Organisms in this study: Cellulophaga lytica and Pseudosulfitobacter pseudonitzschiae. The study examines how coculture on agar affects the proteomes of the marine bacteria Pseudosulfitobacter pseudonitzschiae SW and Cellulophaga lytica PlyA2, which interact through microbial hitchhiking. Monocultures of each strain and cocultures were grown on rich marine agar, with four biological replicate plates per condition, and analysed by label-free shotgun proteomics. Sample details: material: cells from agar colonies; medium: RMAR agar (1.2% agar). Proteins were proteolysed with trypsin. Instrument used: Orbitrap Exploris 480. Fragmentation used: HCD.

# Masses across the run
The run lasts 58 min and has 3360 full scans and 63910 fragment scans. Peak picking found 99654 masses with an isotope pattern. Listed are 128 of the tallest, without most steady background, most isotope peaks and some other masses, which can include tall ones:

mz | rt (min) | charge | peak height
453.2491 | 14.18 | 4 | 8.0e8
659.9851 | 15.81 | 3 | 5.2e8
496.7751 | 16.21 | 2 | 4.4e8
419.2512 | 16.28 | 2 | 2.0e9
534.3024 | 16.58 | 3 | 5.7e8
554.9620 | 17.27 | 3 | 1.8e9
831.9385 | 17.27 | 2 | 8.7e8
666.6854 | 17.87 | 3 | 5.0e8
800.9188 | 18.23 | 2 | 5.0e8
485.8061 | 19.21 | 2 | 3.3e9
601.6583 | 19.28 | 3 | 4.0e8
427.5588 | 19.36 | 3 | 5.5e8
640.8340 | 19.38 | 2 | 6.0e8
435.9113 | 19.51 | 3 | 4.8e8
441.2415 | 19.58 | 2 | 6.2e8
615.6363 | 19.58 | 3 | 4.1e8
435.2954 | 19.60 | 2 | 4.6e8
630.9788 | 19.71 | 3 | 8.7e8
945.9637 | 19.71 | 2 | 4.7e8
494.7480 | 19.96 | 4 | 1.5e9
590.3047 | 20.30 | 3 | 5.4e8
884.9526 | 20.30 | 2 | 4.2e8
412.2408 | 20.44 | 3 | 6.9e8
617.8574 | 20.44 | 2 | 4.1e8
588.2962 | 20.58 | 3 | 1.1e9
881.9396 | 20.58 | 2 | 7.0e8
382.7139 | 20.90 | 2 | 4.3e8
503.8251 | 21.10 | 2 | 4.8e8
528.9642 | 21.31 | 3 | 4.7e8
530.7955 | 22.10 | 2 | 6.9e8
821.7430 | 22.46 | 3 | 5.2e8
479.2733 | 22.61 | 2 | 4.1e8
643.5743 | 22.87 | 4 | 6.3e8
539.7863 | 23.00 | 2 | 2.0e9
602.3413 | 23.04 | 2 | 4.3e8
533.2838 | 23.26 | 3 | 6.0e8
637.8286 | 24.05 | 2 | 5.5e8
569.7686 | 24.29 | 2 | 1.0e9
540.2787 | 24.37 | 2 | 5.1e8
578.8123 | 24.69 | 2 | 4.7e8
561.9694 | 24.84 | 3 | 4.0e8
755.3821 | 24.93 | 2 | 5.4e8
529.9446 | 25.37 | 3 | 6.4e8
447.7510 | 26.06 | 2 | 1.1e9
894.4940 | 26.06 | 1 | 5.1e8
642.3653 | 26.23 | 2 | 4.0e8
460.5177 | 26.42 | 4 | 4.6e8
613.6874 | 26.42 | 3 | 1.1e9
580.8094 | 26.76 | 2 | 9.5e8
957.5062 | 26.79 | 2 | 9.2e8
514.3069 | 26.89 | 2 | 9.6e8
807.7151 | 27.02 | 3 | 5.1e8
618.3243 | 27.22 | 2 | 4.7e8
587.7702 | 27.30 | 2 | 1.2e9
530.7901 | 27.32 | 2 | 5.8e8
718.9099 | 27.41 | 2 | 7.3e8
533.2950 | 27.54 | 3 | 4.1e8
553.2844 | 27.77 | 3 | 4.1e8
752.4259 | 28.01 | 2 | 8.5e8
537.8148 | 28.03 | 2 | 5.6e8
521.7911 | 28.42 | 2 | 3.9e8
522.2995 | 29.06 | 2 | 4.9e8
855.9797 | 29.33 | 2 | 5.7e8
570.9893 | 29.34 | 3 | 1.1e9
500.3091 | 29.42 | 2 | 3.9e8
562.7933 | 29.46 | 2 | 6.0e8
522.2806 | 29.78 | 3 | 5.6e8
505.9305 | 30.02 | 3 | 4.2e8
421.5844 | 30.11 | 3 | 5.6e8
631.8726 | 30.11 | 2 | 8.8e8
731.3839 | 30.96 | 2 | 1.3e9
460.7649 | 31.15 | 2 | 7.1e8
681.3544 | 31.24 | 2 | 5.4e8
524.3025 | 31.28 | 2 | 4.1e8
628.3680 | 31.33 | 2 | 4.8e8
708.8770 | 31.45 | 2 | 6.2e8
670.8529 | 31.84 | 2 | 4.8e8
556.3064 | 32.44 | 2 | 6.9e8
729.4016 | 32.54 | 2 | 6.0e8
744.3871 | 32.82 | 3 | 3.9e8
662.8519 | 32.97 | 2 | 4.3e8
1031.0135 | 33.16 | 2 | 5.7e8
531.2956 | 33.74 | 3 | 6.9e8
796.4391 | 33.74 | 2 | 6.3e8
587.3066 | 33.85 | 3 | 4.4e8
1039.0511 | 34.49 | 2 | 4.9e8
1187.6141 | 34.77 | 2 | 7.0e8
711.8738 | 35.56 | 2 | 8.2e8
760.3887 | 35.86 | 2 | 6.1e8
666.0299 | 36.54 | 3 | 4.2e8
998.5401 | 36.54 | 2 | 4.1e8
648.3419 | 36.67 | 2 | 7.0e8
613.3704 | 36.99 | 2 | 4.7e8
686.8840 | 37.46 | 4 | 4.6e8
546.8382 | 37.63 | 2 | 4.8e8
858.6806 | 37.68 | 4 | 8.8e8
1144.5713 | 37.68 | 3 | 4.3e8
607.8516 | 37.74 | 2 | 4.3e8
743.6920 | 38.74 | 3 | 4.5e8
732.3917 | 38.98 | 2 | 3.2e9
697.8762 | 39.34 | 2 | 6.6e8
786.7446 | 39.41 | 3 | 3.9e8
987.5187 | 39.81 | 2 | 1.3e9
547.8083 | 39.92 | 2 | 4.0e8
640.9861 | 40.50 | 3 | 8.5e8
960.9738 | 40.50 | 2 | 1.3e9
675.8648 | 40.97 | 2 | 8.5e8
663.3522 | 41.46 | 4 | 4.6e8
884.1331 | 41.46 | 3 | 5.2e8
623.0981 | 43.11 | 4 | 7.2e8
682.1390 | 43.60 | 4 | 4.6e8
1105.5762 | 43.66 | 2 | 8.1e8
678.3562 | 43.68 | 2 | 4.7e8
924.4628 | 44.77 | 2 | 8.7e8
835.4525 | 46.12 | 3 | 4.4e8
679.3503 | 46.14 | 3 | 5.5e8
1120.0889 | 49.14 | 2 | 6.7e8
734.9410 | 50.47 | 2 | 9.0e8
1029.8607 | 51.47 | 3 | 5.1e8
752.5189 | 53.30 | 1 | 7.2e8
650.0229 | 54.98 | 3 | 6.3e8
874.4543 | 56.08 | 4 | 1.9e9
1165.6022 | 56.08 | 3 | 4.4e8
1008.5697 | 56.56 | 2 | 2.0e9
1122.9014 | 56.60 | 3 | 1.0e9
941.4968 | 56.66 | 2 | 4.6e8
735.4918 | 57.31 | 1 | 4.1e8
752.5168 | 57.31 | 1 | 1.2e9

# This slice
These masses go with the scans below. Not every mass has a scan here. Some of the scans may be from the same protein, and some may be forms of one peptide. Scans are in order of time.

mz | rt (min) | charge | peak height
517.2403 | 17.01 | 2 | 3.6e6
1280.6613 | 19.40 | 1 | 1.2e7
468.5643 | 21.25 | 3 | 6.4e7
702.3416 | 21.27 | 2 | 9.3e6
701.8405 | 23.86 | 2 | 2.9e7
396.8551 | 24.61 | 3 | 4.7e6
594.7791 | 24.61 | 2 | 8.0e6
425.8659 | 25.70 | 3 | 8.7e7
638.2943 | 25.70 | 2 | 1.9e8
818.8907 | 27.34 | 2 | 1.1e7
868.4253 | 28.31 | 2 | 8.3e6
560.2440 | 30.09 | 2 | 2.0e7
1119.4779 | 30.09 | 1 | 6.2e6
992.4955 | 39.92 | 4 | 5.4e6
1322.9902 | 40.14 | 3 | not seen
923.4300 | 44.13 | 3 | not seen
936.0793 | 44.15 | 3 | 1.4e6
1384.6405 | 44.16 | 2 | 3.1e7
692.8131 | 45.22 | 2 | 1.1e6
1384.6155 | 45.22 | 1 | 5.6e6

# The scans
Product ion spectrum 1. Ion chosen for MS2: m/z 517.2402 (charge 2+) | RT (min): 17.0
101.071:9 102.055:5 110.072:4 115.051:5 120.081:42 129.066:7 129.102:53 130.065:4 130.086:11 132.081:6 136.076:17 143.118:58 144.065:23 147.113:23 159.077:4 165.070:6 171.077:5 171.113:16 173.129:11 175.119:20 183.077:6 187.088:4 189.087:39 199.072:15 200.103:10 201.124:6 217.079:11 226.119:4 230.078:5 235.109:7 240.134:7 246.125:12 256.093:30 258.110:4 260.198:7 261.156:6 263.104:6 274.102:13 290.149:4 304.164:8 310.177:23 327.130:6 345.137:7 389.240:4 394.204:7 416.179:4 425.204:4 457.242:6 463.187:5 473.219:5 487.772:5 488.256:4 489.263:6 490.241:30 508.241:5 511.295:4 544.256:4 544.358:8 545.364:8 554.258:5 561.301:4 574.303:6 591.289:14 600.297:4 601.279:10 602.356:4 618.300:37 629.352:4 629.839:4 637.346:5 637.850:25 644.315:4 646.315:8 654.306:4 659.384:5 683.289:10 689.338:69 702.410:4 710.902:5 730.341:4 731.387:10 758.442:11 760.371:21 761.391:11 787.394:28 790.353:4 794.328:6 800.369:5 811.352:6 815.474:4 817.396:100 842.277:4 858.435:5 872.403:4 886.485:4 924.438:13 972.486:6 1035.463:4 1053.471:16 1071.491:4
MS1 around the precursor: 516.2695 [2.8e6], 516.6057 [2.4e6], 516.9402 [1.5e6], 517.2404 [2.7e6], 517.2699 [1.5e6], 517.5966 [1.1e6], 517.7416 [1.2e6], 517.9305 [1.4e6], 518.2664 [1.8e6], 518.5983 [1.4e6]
Peak identities: 175.119 [y1], 304.164 [y2], 490.241 [y3], 618.300 [y4], 689.338 [y5], 760.371 [y6], 817.396 [y7], 217.079 [b2], 274.102 [b3], 345.137 [b4], 416.179 [b5], 473.219 [y3-NH3], 600.297 [y4-H2O], 601.279 [y4-NH3], 800.369 [y7-NH3], 199.072 [b2-H2O], 256.093 [b3-H2O], 327.130 [b4-H2O], 189.087 [a2], 508.241 [parent-H2O(2+)], 200.103 [internal-GAA], 101.071 [Q immonium], 102.055 [E immonium]
Putative IDs: {"DTGAAQWER": "99%"}
Protein: TonB-dependent receptor plug (Celly_0667, F0RBA0)

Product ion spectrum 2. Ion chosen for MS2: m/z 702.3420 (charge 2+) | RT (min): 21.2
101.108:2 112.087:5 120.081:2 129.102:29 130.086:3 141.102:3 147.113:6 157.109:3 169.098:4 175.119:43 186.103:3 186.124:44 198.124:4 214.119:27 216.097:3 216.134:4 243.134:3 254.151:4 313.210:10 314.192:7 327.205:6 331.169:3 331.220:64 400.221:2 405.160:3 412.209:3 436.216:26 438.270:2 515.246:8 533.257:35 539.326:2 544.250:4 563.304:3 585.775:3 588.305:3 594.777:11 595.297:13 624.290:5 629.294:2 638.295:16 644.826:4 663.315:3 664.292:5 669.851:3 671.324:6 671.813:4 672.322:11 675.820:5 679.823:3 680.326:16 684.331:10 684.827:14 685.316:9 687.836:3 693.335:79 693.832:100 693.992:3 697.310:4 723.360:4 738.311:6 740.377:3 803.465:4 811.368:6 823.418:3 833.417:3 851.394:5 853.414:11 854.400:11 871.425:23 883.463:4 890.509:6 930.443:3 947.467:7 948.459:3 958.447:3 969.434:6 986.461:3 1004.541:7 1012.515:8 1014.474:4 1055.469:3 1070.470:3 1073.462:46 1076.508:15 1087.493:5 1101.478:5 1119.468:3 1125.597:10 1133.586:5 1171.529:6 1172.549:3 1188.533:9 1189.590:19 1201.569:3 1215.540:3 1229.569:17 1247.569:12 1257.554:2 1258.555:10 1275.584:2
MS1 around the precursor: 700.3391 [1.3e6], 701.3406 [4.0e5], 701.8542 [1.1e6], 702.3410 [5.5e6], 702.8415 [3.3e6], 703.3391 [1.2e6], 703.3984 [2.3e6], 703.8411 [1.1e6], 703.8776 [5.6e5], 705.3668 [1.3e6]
Peak identities: 175.119 [y1], 331.220 [y2], 740.377 [y5], 871.425 [y6], 436.216 [y6(2+)], 986.461 [y7], 1087.493 [y8], 544.250 [y8(2+)], 1188.533 [y9], 594.777 [y9(2+)], 1275.584 [y10], 638.295 [y10(2+)], 216.134 [b2], 533.257 [b5], 664.292 [b6], 811.368 [b7], 958.447 [b8], 1073.462 [b9], 1229.569 [b10], 157.109 [y1-H2O], 313.210 [y2-H2O], 314.192 [y2-NH3], 723.360 [y5-NH3], 853.414 [y6-H2O], 854.400 [y6-NH3], 969.434 [y7-NH3], 1070.470 [y8-NH3], 1171.529 [y9-NH3], 585.775 [y9-H2O(2+)], 1257.554 [y10-H2O], 1258.555 [y10-NH3], 629.294 [y10-H2O(2+)], 198.124 [b2-H2O], 400.221 [b4-H2O], 515.246 [b5-H2O], 1055.469 [b9-H2O], 101.108 [a1], 930.443 [a8], 1201.569 [a10], 693.335 [parent-H2O(2+)], 693.832 [parent-NH3(2+)], 405.160 [internal-STTD], 112.087 [R-NH3 immonium], 120.081 [F immonium]
Putative IDs: {"KSTTDMFFDRR": "99%"}
Protein: TonB-dependent receptor plug (Celly_0667, F0RBA0)

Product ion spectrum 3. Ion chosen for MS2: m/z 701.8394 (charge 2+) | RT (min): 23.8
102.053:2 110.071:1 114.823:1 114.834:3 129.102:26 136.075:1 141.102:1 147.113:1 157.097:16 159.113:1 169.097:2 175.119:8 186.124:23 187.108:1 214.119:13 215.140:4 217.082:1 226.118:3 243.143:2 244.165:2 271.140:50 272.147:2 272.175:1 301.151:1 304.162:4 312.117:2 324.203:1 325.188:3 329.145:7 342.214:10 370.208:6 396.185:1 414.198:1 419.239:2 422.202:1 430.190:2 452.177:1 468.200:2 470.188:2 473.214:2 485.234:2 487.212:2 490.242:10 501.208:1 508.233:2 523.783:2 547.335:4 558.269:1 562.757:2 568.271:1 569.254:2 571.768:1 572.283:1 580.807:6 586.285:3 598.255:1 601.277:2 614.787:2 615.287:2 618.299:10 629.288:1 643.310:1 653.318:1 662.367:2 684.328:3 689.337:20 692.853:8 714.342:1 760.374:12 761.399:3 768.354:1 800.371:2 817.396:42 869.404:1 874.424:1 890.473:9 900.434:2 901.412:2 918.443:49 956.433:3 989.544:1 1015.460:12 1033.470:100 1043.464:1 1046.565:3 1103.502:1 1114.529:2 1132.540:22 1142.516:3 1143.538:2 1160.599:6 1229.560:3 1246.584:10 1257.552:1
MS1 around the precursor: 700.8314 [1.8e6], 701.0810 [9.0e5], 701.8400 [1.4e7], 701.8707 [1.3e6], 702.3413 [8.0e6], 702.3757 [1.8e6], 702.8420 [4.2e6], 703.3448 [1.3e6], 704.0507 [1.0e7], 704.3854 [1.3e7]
Compared with scan 1, the neutral mass is about 369.20 Da heavier. Recurring here: that scan's y1, y2, y3, y4, y5, y6 and y7. Shifted by that mass: scan 1's b2 to 586.285 (b6 here), b3 to 643.310 (b7 here), b4 to 714.342 (b8 here).
Peak identities: 175.119 [y1], 304.162 [y2], 490.242 [y3], 618.299 [y4], 689.337 [y5], 760.374 [y6], 817.396 [y7], 918.443 [y8], 1033.470 [y9], 1132.540 [y10], 1246.584 [y11], 157.097 [b2], 271.140 [b3], 370.208 [b4], 485.234 [b5], 586.285 [b6], 643.310 [b7], 714.342 [b8], 473.214 [y3-NH3], 601.277 [y4-NH3], 800.371 [y7-NH3], 900.434 [y8-H2O], 901.412 [y8-NH3], 1015.460 [y9-H2O], 508.233 [y9-H2O(2+)], 1114.529 [y10-H2O], 1229.560 [y11-NH3], 614.787 [y11-H2O(2+)], 615.287 [y11-NH3(2+)], 568.271 [b6-H2O], 569.254 [b6-NH3], 768.354 [b9-NH3], 129.102 [a2], 243.143 [a3], 342.214 [a4], 186.124 [internal-VN-CO], 214.119 [internal-VN], 217.082 [internal-DT], 301.151 [internal-TGAA], 329.145 [internal-NVD]
Putative IDs: {"GVNVDTGAAQWER": "99%"}
Protein: TonB-dependent receptor plug (Celly_0667, F0RBA0)

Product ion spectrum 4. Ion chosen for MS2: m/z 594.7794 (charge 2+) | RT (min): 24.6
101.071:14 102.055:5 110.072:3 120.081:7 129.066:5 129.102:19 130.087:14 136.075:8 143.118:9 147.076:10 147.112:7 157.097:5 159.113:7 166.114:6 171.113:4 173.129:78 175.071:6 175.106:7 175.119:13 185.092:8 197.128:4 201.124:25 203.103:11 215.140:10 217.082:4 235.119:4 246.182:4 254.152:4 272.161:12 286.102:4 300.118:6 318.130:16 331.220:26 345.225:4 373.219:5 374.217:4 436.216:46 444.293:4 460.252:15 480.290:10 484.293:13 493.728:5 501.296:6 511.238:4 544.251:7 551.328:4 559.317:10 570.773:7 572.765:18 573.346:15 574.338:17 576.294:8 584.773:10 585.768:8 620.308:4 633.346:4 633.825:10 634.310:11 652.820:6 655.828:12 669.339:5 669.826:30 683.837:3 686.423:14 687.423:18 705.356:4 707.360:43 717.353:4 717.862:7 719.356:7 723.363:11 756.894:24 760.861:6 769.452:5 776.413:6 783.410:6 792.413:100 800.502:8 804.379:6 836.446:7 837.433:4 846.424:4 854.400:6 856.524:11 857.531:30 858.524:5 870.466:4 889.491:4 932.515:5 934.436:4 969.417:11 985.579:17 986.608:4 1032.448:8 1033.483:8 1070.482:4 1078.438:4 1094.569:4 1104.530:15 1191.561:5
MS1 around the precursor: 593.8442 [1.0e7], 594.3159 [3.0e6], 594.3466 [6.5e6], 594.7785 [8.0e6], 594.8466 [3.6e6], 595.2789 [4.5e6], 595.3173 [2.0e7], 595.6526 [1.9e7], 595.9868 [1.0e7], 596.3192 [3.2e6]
Relative to scan 2, the neutral mass is about 215.13 Da lighter. Shared peaks include scan 2's y1, y2, y6(2+) and y8(2+). Shifted by that mass: that scan's b5 to 318.130 (b3 here).
Peak identities: 175.119 [y1], 331.220 [y2], 436.216 [y6(2+)], 493.728 [y7(2+)], 544.251 [y8(2+)], 203.103 [b2], 318.130 [b3], 576.294 [y4-NH3], 723.363 [y5-NH3], 854.400 [y6-NH3], 969.417 [y7-NH3], 1070.482 [y8-NH3], 185.092 [b2-H2O], 300.118 [b3-H2O], 175.106 [a2], 585.768 [parent-H2O(2+)], 120.081 [F immonium]
Putative IDs: {"TTDMFFDRR": "99%"}
Protein: TonB-dependent receptor plug (Celly_0667, F0RBA0)

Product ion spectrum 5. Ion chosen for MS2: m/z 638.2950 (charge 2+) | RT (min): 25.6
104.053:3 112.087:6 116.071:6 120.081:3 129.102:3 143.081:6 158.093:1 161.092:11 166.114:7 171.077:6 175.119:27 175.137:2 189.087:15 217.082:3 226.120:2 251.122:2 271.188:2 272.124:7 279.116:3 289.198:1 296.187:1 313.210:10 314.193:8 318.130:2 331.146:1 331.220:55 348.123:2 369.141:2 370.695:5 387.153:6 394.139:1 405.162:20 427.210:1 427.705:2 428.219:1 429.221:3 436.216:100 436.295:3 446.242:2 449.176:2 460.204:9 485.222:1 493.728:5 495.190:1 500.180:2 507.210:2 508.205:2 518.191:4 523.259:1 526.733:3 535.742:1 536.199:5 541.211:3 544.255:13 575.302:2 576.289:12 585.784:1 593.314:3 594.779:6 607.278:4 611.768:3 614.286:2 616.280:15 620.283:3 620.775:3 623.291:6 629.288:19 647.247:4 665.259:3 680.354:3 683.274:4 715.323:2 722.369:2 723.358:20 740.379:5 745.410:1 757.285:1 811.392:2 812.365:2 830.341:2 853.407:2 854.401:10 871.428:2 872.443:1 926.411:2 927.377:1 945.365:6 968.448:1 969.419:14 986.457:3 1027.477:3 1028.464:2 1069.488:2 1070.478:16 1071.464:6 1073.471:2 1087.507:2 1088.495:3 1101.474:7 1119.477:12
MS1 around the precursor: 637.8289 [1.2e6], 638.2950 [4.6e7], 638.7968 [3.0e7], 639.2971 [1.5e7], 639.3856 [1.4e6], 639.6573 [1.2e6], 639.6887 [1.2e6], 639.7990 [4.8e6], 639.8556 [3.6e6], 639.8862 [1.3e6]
Against scan 4, this peptide measures about 87.03 Da heavier. The peaks in common include that scan's y1, y2, y6(2+), y7(2+) and y8(2+). Shifted by that mass: that scan's b3 to 405.162 (b4 here).
Peak identities: 175.119 [y1], 331.220 [y2], 446.242 [y3], 593.314 [y4], 740.379 [y5], 370.695 [y5(2+)], 871.428 [y6], 436.216 [y6(2+)], 986.457 [y7], 493.728 [y7(2+)], 1087.507 [y8], 544.255 [y8(2+)], 594.779 [y9(2+)], 189.087 [b2], 405.162 [b4], 536.199 [b5], 683.274 [b6], 830.341 [b7], 945.365 [b8], 1101.474 [b9], 158.093 [y1-NH3], 313.210 [y2-H2O], 314.193 [y2-NH3], 429.221 [y3-NH3], 575.302 [y4-H2O], 576.289 [y4-NH3], 722.369 [y5-H2O], 723.358 [y5-NH3], 853.407 [y6-H2O], 854.401 [y6-NH3], 427.210 [y6-H2O(2+)], 427.705 [y6-NH3(2+)], 968.448 [y7-H2O], 969.419 [y7-NH3], 485.222 [y7-NH3(2+)], 1069.488 [y8-H2O], 1070.478 [y8-NH3], 535.742 [y8-NH3(2+)], 171.077 [b2-H2O], 272.124 [b3-H2O], 387.153 [b4-H2O], 518.191 [b5-H2O], 665.259 [b6-H2O], 161.092 [a2], 508.205 [a5], 1073.471 [a9], 629.288 [parent-H2O(2+)], 217.082 [internal-TD], 251.122 [internal-MF-CO], 279.116 [internal-MF], 318.130 [internal-TTD], 348.123 [internal-TDM], 495.190 [internal-TDMF], 541.211 [internal-DMFF], 104.053 [M immonium], 112.087 [R-NH3 immonium], 120.081 [F immonium]
Putative IDs: {"STTDMFFDRR": "99%"}
Protein: TonB-dependent receptor plug (Celly_0667, F0RBA0)

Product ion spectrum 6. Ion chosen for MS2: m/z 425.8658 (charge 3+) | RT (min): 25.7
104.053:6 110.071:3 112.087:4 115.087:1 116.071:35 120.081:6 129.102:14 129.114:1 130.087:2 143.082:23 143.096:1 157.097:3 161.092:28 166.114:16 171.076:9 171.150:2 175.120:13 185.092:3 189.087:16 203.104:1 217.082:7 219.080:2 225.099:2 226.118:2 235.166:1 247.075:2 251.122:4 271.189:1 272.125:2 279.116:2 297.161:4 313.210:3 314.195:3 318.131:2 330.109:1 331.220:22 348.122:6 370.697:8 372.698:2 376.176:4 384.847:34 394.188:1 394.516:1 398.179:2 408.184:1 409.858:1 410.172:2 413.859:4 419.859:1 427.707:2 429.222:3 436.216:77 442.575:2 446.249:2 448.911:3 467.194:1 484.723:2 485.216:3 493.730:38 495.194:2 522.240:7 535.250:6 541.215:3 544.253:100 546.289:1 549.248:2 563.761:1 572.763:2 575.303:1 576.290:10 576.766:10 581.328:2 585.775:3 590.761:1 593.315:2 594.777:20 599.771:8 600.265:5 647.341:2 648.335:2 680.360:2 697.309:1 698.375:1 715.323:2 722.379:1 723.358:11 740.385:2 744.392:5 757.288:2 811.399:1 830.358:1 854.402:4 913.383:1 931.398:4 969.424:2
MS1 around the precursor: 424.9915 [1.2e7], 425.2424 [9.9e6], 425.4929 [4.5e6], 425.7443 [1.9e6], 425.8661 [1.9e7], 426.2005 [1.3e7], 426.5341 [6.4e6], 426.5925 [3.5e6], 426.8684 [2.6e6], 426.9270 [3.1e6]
The same neutral mass as scan 5, at another charge and at about the same time. Shared peaks include that scan's y3, y4, y5, y5(2+), y6(2+), y7(2+), y8(2+) and y9(2+).
Peak identities: 175.120 [y1], 331.220 [y2], 166.114 [y2(2+)], 446.249 [y3], 593.315 [y4], 297.161 [y4(2+)], 740.385 [y5], 370.697 [y5(2+)], 436.216 [y6(2+)], 493.730 [y7(2+)], 544.253 [y8(2+)], 594.777 [y9(2+)], 189.087 [b2], 313.210 [y2-H2O], 314.195 [y2-NH3], 429.222 [y3-NH3], 575.303 [y4-H2O], 576.290 [y4-NH3], 722.379 [y5-H2O], 723.358 [y5-NH3], 854.402 [y6-NH3], 427.707 [y6-NH3(2+)], 969.424 [y7-NH3], 484.723 [y7-H2O(2+)], 485.216 [y7-NH3(2+)], 535.250 [y8-H2O(2+)], 585.775 [y9-H2O(2+)], 171.076 [b2-H2O], 272.125 [b3-H2O], 161.092 [a2], 419.859 [parent-H2O(3+)], 185.092 [internal-TT-H2O], 203.104 [internal-TT], 217.082 [internal-TD], 219.080 [internal-DM-CO], 247.075 [internal-DM], 251.122 [internal-MF-CO], 279.116 [internal-MF], 318.131 [internal-TTD], 330.109 [internal-TDM-H2O], 348.122 [internal-TDM], 410.172 [internal-FFD], 495.194 [internal-TDMF], 541.215 [internal-DMFF], 104.053 [M immonium], 112.087 [R-NH3 immonium], 120.081 [F immonium], 129.114 [R immonium]
Putative IDs: {"STTDMFFDRR": "99%"}
Protein: TonB-dependent receptor plug (Celly_0667, F0RBA0)

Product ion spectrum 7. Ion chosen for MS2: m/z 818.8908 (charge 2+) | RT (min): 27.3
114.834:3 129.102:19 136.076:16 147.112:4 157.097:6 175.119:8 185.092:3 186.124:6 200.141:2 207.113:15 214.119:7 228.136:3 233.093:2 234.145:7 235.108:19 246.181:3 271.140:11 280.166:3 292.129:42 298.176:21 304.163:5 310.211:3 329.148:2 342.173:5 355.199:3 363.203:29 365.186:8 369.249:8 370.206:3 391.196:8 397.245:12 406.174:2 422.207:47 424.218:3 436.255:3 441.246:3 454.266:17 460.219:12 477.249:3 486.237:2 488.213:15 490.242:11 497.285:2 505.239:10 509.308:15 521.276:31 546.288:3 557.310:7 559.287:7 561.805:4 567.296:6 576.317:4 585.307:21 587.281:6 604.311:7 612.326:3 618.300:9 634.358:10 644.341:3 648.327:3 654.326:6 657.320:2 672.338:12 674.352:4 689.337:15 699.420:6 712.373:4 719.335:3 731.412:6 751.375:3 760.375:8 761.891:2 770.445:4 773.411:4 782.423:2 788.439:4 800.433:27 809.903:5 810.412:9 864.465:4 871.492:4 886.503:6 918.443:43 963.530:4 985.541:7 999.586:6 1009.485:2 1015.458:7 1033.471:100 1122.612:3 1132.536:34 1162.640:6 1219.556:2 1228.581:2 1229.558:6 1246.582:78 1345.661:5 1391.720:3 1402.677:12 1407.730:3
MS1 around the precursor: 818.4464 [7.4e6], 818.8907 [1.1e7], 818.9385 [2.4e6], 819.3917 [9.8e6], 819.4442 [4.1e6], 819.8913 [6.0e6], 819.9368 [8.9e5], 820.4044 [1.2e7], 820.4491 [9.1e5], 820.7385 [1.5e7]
Compared with scan 3, this peptide measures about 234.10 Da heavier. The peaks in common include that scan's y3, y4, y5, y6, y8, y9, y10 and y11. Shifted by that mass: that scan's b2 to 391.196 (b4 here), b3 to 505.239 (b5 here), b4 to 604.311 (b6 here), b5 to 719.335 (b7 here).
Peak identities: 175.119 [y1], 304.163 [y2], 490.242 [y3], 618.300 [y4], 689.337 [y5], 760.375 [y6], 918.443 [y8], 1033.471 [y9], 1132.536 [y10], 1246.582 [y11], 1345.661 [y12], 1402.677 [y13], 235.108 [b2], 292.129 [b3], 391.196 [b4], 505.239 [b5], 604.311 [b6], 719.335 [b7], 1015.458 [y9-H2O], 1228.581 [y11-H2O], 1229.558 [y11-NH3], 488.213 [b5-NH3], 587.281 [b6-NH3], 207.113 [a2], 363.203 [a4], 477.249 [a5], 576.317 [a6], 129.102 [internal-GV-CO], 157.097 [internal-GV], 186.124 [internal-VN-CO], 214.119 [internal-VN], 228.136 [internal-AGV], 271.140 [internal-GVN], 329.148 [internal-NVD], 370.206 [internal-GVNV], 136.076 [Y immonium]
Putative IDs: {"YAGVNVDTGAAQWER": "99%"}
Protein: TonB-dependent receptor plug (Celly_0667, F0RBA0)

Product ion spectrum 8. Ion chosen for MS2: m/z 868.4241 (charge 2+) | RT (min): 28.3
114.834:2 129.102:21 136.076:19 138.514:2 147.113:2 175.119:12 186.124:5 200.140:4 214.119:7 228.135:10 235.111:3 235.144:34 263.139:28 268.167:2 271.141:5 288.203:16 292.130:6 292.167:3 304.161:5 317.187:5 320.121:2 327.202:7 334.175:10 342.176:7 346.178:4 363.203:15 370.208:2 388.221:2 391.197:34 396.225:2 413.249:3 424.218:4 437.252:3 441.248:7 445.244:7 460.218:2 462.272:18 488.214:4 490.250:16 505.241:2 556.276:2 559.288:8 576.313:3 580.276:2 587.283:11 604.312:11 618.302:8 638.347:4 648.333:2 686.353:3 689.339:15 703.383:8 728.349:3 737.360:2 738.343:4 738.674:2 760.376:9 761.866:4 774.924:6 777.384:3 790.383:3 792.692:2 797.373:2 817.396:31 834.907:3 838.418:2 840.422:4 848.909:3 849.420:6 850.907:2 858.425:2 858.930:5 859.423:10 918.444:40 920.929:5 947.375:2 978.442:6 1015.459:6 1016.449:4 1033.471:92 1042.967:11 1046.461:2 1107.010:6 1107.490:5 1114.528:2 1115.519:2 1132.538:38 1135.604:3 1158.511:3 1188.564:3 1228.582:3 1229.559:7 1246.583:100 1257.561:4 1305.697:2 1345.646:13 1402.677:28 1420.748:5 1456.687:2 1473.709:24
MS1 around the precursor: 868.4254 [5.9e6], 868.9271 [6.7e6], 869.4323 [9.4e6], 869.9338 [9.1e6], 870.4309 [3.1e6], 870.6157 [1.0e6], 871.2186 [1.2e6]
Relative to scan 7, this peptide measures about 99.07 Da heavier. Recurring here: that scan's y4, y5, y6, y8, y9, y10, y12 and y13. Shifted by that mass: that scan's b2 to 334.175 (b3 here), b3 to 391.197 (b4 here), b5 to 604.312 (b6 here), b6 to 703.383 (b7 here).
Peak identities: 175.119 [y1], 304.161 [y2], 618.302 [y4], 689.339 [y5], 760.376 [y6], 817.396 [y7], 918.444 [y8], 1033.471 [y9], 1132.538 [y10], 1345.646 [y12], 1402.677 [y13], 1473.709 [y14], 737.360 [y14(2+)], 263.139 [b2], 334.175 [b3], 391.197 [b4], 604.312 [b6], 703.383 [b7], 1015.459 [y9-H2O], 1016.449 [y9-NH3], 1114.528 [y10-H2O], 1115.519 [y10-NH3], 1456.687 [y14-NH3], 728.349 [y14-H2O(2+)], 587.283 [b6-NH3], 686.353 [b7-NH3], 1228.582 [b13-H2O], 235.144 [a2], 363.203 [a4], 576.313 [a6], 859.423 [parent-H2O(2+)], 186.124 [internal-VN-CO], 214.119 [internal-VN], 228.135 [internal-AGV], 271.141 [internal-GVN], 292.130 [internal-YAG], 342.176 [internal-AGVN], 370.208 [internal-GVNV], 136.076 [Y immonium]
Putative IDs: {"VYAGVNVDTGAAQWER": "99%"}
Protein: TonB-dependent receptor plug (Celly_0667, F0RBA0)

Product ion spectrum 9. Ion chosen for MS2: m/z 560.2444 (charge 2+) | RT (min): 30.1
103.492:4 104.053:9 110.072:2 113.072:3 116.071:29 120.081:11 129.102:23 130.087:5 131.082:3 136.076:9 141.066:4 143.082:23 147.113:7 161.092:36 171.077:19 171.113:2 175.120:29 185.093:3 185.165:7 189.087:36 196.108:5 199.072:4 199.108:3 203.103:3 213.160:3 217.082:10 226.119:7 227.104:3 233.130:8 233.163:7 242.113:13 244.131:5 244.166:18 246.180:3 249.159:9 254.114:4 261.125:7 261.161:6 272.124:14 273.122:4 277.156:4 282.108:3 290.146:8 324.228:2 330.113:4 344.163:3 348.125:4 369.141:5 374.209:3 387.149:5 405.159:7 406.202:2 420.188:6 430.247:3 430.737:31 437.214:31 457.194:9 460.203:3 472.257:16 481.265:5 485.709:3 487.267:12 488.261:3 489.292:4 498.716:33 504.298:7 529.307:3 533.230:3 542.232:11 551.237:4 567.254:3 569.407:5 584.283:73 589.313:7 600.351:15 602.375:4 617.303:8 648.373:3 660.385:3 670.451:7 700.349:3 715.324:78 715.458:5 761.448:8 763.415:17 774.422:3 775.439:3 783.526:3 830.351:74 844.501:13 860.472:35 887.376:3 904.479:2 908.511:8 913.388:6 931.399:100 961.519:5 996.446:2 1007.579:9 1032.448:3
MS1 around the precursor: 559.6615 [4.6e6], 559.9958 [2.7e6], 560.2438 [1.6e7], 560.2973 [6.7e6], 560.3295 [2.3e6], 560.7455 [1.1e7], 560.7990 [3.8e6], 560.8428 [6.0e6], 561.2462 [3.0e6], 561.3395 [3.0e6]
Against scan 5, the neutral mass is about 156.10 Da lighter. Shared peaks include that scan's b2, b4 and y1. Shifted by that mass: that scan's y3 to 290.146 (y2 here), y4 to 437.214 (y3 here), y5 to 584.283 (y4 here), y6 to 715.324 (y5 here), y8 to 931.399 (y7 here).
Peak identities: 175.120 [y1], 290.146 [y2], 437.214 [y3], 584.283 [y4], 715.324 [y5], 931.399 [y7], 1032.448 [y8], 189.087 [b2], 405.159 [b4], 273.122 [y2-NH3], 420.188 [y3-NH3], 567.254 [y4-NH3], 913.388 [y7-H2O], 457.194 [y7-H2O(2+)], 171.077 [b2-H2O], 272.124 [b3-H2O], 387.149 [b4-H2O], 161.092 [a2], 551.237 [parent-H2O(2+)], 185.093 [internal-TT-H2O], 199.072 [internal-TD-H2O], 203.103 [internal-TT], 217.082 [internal-TD], 330.113 [internal-TDM-H2O], 348.125 [internal-TDM], 104.053 [M immonium], 120.081 [F immonium]
Putative IDs: {"STTDMFFDR": "99%"}
Protein: TonB-dependent receptor plug (Celly_0667, F0RBA0)
Likely interfering peptide: GTTPYIGWPK, 2+, precursor 560.30. Ions: 147.113 [y1], 244.166 [y2], 430.247 [y3], 487.267 [y4], 600.351 [y5], 763.415 [y6], 860.472 [y7], 961.519 [y8]

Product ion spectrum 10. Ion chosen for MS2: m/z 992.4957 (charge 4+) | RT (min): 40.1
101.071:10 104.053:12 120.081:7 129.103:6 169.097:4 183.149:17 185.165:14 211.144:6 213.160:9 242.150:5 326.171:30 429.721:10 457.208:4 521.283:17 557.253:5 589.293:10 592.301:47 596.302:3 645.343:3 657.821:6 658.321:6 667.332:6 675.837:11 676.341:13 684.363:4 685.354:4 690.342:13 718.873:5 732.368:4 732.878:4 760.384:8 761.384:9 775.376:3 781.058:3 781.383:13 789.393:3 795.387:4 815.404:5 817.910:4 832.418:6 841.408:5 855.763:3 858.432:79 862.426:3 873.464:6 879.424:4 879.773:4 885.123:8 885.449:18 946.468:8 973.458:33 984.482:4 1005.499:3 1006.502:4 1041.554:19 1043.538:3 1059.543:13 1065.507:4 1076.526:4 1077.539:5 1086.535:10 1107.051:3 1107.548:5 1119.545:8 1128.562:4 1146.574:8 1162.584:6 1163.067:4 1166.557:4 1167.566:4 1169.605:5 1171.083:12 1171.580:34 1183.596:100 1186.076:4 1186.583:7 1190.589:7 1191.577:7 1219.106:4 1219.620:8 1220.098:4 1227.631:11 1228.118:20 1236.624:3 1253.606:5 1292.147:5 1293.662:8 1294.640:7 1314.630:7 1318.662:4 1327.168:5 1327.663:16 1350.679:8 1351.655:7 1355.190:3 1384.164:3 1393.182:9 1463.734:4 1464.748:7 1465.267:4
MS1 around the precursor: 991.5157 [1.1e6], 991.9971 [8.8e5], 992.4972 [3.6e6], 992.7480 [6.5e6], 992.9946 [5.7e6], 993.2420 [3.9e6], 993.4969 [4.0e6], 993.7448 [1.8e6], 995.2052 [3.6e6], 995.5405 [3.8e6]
Peak identities: 589.293 [y5], 690.342 [y6], 761.384 [y7], 858.432 [y8], 429.721 [y8(2+)], 973.458 [y9], 1086.535 [y10], 1183.596 [y11], 592.301 [y11(2+)], 1314.630 [y12], 657.821 [y12(2+)], 213.160 [b2], 557.253 [b5], 685.354 [b6], 832.418 [b7], 946.468 [b8], 1059.543 [b9], 1146.574 [b10], 1293.662 [b11], 1350.679 [b12], 675.837 [b12(2+)], 1463.734 [b13], 732.368 [b13(2+)], 789.393 [b14(2+)], 817.910 [b15(2+)], 1171.083 [b21(2+)], 781.058 [b21(3+)], 1227.631 [b22(2+)], 1327.168 [b24(2+)], 885.123 [b24(3+)], 129.103 [y1-H2O], 841.408 [y8-NH3], 1166.557 [y11-NH3], 1186.583 [y22-H2O(2+)], 667.332 [b6-H2O], 815.404 [b7-NH3], 1041.554 [b9-H2O], 1128.562 [b10-H2O], 1162.584 [b21-NH3(2+)], 1219.106 [b22-NH3(2+)], 1318.662 [b24-NH3(2+)], 1384.164 [b25-NH3(2+)], 185.165 [a2], 169.097 [internal-PA], 183.149 [internal-PI-CO], 211.144 [internal-PI], 242.150 [internal-LQ], 326.171 [internal-PID], 457.208 [internal-MPID], 101.071 [Q immonium], 104.053 [M immonium], 120.081 [F immonium], 658.321 [y12(2+)+i], 676.341 [b12(2+)+i], 1167.566 [y11-NH3+i], 1464.748 [b13+i]
Putative IDs: {"IVDNDKFNLSFGINGSTFKNELQAMPIDPATGEQQK": "99%"}
Protein: TonB-dependent receptor plug (Celly_0667, F0RBA0)

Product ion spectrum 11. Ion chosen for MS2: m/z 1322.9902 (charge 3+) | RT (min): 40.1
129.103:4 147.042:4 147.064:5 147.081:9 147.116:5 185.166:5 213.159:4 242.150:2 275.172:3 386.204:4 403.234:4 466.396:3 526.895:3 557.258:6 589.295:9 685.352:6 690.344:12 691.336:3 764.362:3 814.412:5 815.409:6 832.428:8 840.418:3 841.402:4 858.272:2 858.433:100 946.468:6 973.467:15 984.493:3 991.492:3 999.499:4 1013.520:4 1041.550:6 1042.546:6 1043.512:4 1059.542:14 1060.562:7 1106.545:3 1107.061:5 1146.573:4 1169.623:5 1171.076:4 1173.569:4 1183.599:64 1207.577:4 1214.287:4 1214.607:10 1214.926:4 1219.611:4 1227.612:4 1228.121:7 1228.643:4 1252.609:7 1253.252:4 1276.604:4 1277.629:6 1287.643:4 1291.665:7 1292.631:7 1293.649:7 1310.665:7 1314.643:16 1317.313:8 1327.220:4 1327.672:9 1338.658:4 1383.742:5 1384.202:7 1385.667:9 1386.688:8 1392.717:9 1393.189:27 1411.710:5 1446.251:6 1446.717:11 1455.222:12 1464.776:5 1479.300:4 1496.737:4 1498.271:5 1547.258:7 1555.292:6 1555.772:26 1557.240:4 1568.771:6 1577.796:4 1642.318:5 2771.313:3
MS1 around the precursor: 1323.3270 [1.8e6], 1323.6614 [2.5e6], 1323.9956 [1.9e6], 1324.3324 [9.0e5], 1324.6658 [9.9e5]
Same neutral mass as scan 10, at another charge and at about the same time. The peaks in common include scan 10's b21(2+), b22(2+), y5, y6, y8, y9, y11 and y12.
Peak identities: 147.116 [y1], 275.172 [y2], 403.234 [y3], 589.295 [y5], 690.344 [y6], 858.433 [y8], 973.467 [y9], 1183.599 [y11], 1314.643 [y12], 1385.667 [y13], 999.499 [y18(2+)], 1252.609 [y23(2+)], 213.159 [b2], 557.258 [b5], 685.352 [b6], 832.428 [b7], 946.468 [b8], 1059.542 [b9], 1146.573 [b10], 1293.649 [b11], 1577.796 [b14], 1106.545 [b20(2+)], 1171.076 [b21(2+)], 1227.612 [b22(2+)], 1291.665 [b23(2+)], 1555.292 [b28(2+)], 129.103 [y1-H2O], 386.204 [y3-NH3], 840.418 [y8-H2O], 841.402 [y8-NH3], 814.412 [b7-H2O], 815.409 [b7-NH3], 1041.550 [b9-H2O], 1276.604 [b11-NH3], 1446.717 [b13-NH3], 185.166 [a2], 1317.313 [parent-NH3(3+)], 242.150 [internal-LQ], 1042.546 [b9-H2O+i], 1228.121 [b22(2+)+i]
Putative IDs: {"IVDNDKFNLSFGINGSTFKNELQAMPIDPATGEQQK": "99%"}
Protein: TonB-dependent receptor plug (Celly_0667, F0RBA0)

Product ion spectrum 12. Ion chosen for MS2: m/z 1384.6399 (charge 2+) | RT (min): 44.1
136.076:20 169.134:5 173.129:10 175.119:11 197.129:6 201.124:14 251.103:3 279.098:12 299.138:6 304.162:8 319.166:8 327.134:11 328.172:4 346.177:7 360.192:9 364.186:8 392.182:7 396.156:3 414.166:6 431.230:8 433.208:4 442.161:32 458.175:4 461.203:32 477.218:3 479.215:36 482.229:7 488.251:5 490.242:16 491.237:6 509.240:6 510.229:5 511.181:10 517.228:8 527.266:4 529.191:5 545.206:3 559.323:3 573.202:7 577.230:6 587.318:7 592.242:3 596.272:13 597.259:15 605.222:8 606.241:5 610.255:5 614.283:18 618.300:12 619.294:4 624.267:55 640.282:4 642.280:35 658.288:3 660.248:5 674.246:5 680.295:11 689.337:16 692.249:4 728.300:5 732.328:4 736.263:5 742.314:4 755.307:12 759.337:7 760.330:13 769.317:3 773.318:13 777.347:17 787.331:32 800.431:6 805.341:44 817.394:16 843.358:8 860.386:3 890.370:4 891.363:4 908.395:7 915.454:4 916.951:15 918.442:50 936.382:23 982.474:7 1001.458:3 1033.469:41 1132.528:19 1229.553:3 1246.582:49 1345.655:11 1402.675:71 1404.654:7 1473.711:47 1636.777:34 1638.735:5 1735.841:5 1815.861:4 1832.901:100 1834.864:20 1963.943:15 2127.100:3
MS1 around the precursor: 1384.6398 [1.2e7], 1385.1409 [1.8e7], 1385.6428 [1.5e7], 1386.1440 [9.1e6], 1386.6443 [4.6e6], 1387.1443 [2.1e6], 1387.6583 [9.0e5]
Against scan 8, this peptide measures about 1032.43 Da heavier. The peaks in common include that scan's y4, y5, y7, y8, y9, y12, y13 and y14.
Peak identities: 175.119 [y1], 304.162 [y2], 490.242 [y3], 618.300 [y4], 689.337 [y5], 817.394 [y7], 918.442 [y8], 1033.469 [y9], 1246.582 [y11], 1345.655 [y12], 1402.675 [y13], 1473.711 [y14], 1636.777 [y15], 1735.841 [y16], 1832.901 [y17], 916.951 [y17(2+)], 1963.943 [y18], 982.474 [y18(2+)], 201.124 [b2], 364.186 [b3], 479.215 [b4], 642.280 [b5], 805.341 [b6], 936.382 [b7], 1229.553 [y11-NH3], 1815.861 [y17-NH3], 346.177 [b3-H2O], 461.203 [b4-H2O], 624.267 [b5-H2O], 787.331 [b6-H2O], 173.129 [a2], 614.283 [a5], 777.347 [a6], 169.134 [internal-PV-CO], 197.129 [internal-PV], 251.103 [internal-YD-CO], 279.098 [internal-YD], 299.138 [internal-YY-CO], 327.134 [internal-YY], 328.172 [internal-MPV], 360.192 [internal-PVY], 392.182 [internal-LYD], 431.230 [internal-PVYA], 442.161 [internal-YDY], 458.175 [internal-YYM], 488.251 [internal-PVYAG], 573.202 [internal-DYYM], 587.318 [internal-PVYAGV], 605.222 [internal-YDYY], 136.076 [Y immonium]
Putative IDs: {"SLYDYYMPVYAGVNVDTGAAQWER": "99%"}
Protein: TonB-dependent receptor plug (Celly_0667, F0RBA0)

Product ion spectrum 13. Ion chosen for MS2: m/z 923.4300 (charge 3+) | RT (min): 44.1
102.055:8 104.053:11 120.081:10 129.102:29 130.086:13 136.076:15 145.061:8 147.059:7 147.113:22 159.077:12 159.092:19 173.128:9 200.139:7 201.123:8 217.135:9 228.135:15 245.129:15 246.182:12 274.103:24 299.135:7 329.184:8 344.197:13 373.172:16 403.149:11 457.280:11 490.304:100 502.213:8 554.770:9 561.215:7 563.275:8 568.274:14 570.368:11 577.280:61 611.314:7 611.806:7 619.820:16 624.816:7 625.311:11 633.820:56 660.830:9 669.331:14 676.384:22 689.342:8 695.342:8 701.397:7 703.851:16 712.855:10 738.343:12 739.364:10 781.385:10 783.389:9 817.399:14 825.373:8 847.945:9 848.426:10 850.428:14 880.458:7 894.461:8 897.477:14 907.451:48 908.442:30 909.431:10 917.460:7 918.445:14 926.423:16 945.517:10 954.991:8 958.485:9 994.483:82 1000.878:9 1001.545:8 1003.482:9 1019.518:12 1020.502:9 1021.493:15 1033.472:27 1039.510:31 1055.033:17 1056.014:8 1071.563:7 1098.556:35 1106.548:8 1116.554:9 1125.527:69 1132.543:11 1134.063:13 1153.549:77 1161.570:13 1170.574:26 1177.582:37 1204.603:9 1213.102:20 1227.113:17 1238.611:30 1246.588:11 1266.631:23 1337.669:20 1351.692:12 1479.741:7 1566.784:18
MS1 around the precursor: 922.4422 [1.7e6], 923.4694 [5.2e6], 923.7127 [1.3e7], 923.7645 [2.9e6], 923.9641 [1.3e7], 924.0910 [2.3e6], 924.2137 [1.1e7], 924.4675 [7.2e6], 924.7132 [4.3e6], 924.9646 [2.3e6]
Same neutral mass as scan 12, in a different charge state and at about the same time. Recurring here: scan 12's b2, y5, y7, y8, y9 and y11.
Peak identities: 689.342 [y5], 817.399 [y7], 918.445 [y8], 1033.472 [y9], 1132.543 [y10], 1246.588 [y11], 201.123 [b2], 908.442 [y17-NH3(2+)], 173.128 [a2], 102.055 [E immonium], 104.053 [M immonium], 136.076 [Y immonium], 159.092 [W immonium]
Putative IDs: {"SLYDYYMPVYAGVNVDTGAAQWER": "90%"}
Protein: TonB-dependent receptor plug (Celly_0667, F0RBA0)

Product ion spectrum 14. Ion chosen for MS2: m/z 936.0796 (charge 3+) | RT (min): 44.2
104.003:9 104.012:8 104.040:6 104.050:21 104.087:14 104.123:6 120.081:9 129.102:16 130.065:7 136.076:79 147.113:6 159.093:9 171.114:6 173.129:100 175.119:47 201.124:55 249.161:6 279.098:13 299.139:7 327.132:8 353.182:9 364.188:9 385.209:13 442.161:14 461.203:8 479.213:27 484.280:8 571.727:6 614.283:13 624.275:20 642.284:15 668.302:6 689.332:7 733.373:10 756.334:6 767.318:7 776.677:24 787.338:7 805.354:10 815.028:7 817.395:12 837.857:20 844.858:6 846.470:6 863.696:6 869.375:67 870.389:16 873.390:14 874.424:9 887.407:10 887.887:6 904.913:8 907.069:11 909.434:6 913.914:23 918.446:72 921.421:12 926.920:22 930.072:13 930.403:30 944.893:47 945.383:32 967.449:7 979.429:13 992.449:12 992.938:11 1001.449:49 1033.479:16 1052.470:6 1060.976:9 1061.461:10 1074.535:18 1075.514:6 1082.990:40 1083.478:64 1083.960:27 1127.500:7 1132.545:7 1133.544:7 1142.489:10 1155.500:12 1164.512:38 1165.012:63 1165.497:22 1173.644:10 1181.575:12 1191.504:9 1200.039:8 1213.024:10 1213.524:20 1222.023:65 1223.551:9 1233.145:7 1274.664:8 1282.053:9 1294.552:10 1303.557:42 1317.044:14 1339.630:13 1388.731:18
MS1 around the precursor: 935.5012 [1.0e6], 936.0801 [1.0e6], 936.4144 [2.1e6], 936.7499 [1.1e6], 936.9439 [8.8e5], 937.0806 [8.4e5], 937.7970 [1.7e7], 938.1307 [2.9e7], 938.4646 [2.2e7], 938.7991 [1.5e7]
Peak identities: none made
Putative IDs: no reliable match

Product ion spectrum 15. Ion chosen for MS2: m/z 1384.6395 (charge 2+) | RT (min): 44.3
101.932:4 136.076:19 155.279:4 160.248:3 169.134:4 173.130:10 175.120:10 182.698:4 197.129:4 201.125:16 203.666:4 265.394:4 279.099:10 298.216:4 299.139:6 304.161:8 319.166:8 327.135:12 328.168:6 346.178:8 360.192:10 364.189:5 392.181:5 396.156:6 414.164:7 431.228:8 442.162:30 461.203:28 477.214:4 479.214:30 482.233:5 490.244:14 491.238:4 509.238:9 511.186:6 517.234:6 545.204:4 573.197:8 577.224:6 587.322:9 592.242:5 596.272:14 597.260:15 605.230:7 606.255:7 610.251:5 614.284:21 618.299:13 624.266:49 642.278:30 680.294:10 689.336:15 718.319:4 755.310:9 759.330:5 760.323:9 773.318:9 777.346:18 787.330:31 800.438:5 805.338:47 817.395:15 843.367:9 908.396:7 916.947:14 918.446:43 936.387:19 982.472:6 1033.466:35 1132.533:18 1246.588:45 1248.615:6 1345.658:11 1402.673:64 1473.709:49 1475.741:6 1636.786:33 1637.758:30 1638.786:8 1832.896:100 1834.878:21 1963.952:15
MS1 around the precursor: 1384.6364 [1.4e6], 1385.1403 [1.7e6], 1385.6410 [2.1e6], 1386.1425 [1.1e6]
The same precursor as scan 12 and at about the same time. The peaks in common include scan 12's y12, y13, y14, y15, y17, y17(2+), y18 and y18(2+).
Peak identities: 175.120 [y1], 304.161 [y2], 490.244 [y3], 618.299 [y4], 689.336 [y5], 817.395 [y7], 918.446 [y8], 1033.466 [y9], 1132.533 [y10], 1246.588 [y11], 1345.658 [y12], 1402.673 [y13], 1473.709 [y14], 1636.786 [y15], 1832.896 [y17], 916.947 [y17(2+)], 1963.952 [y18], 982.472 [y18(2+)], 201.125 [b2], 364.189 [b3], 479.214 [b4], 642.278 [b5], 805.338 [b6], 936.387 [b7], 346.178 [b3-H2O], 461.203 [b4-H2O], 624.266 [b5-H2O], 787.330 [b6-H2O], 173.130 [a2], 614.284 [a5], 777.346 [a6], 169.134 [internal-PV-CO], 197.129 [internal-PV], 279.099 [internal-YD], 299.139 [internal-YY-CO], 327.135 [internal-YY], 328.168 [internal-MPV], 360.192 [internal-PVY], 392.181 [internal-LYD], 431.228 [internal-PVYA], 442.162 [internal-YDY], 587.322 [internal-PVYAGV], 136.076 [Y immonium]
Putative IDs: {"SLYDYYMPVYAGVNVDTGAAQWER": "99%"}
Protein: TonB-dependent receptor plug (Celly_0667, F0RBA0)

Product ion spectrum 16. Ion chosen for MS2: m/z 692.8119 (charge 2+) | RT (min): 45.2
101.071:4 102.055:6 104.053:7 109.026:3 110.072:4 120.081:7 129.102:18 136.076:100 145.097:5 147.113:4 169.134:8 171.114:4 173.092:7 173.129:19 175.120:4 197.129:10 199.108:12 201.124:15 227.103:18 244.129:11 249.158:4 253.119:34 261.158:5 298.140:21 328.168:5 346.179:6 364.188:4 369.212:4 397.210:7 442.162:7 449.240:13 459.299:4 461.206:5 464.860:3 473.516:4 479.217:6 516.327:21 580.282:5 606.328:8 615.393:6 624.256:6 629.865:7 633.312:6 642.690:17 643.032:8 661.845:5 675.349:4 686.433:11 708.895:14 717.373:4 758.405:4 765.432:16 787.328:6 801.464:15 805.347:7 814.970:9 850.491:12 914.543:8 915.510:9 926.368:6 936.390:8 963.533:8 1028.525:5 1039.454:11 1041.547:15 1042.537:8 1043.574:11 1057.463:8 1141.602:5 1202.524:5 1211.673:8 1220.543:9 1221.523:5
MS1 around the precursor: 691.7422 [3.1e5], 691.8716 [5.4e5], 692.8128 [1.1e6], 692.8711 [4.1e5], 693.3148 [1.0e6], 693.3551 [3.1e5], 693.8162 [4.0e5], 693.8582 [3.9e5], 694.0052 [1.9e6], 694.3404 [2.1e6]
Against scan 15, the neutral mass is about 1383.66 Da lighter. Shared peaks include that scan's b2, b3, b4, b6 and b7. Shifted by that mass: that scan's y17 to 449.240 (y4 here).
Peak identities: 253.119 [y2], 449.240 [y4], 580.282 [y5], 201.124 [b2], 364.188 [b3], 479.217 [b4], 805.347 [b6], 936.390 [b7], 346.179 [b3-H2O], 461.206 [b4-H2O], 787.328 [b6-H2O], 173.129 [a2], 328.168 [internal-MPV], 442.162 [internal-YDY], 104.053 [M immonium], 136.076 [Y immonium]
Putative IDs: {"SLYDYYMPVYA": "99%"}
Protein: TonB-dependent receptor plug (Celly_0667, F0RBA0)

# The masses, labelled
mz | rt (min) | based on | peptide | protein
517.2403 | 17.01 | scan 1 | DTGAAQWER | TonB-dependent receptor plug (F0RBA0)
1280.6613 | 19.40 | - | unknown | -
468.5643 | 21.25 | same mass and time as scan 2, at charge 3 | KSTTDMFFDRR | TonB-dependent receptor plug (F0RBA0)
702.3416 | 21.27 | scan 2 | KSTTDMFFDRR | TonB-dependent receptor plug (F0RBA0)
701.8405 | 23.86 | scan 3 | GVNVDTGAAQWER | TonB-dependent receptor plug (F0RBA0)
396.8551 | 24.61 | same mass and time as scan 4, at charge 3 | TTDMFFDRR | TonB-dependent receptor plug (F0RBA0)
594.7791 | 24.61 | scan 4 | TTDMFFDRR | TonB-dependent receptor plug (F0RBA0)
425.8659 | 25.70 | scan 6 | STTDMFFDRR | TonB-dependent receptor plug (F0RBA0)
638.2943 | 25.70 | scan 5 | STTDMFFDRR | TonB-dependent receptor plug (F0RBA0)
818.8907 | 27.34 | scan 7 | YAGVNVDTGAAQWER | TonB-dependent receptor plug (F0RBA0)
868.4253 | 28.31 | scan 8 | VYAGVNVDTGAAQWER | TonB-dependent receptor plug (F0RBA0)
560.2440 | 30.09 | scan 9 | STTDMFFDR | TonB-dependent receptor plug (F0RBA0)
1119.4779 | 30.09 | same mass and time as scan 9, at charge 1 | STTDMFFDR | TonB-dependent receptor plug (F0RBA0)
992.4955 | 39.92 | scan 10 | IVDNDKFNLSFGINGSTFKNELQAMPIDPATGEQQK | TonB-dependent receptor plug (F0RBA0)
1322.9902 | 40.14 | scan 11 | IVDNDKFNLSFGINGSTFKNELQAMPIDPATGEQQK | TonB-dependent receptor plug (F0RBA0)
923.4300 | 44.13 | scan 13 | SLYDYYMPVYAGVNVDTGAAQWER | TonB-dependent receptor plug (F0RBA0)
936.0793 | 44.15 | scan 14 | unknown | -
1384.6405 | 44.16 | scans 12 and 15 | SLYDYYMPVYAGVNVDTGAAQWER | TonB-dependent receptor plug (F0RBA0)
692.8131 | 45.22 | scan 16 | SLYDYYMPVYA | TonB-dependent receptor plug (F0RBA0)
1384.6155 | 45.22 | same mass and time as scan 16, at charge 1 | SLYDYYMPVYA | TonB-dependent receptor plug (F0RBA0)

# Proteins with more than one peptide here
- Scans 1, 2, 3, 4, 5, 6, 7, 8, 9, 10, 11, 12, 13, 15 and 16: 11 peptides of TonB-dependent receptor plug (Celly_0667, F0RBA0). These scans cover residues 759-769, 799-834 and 848-871 of its 1087 residues.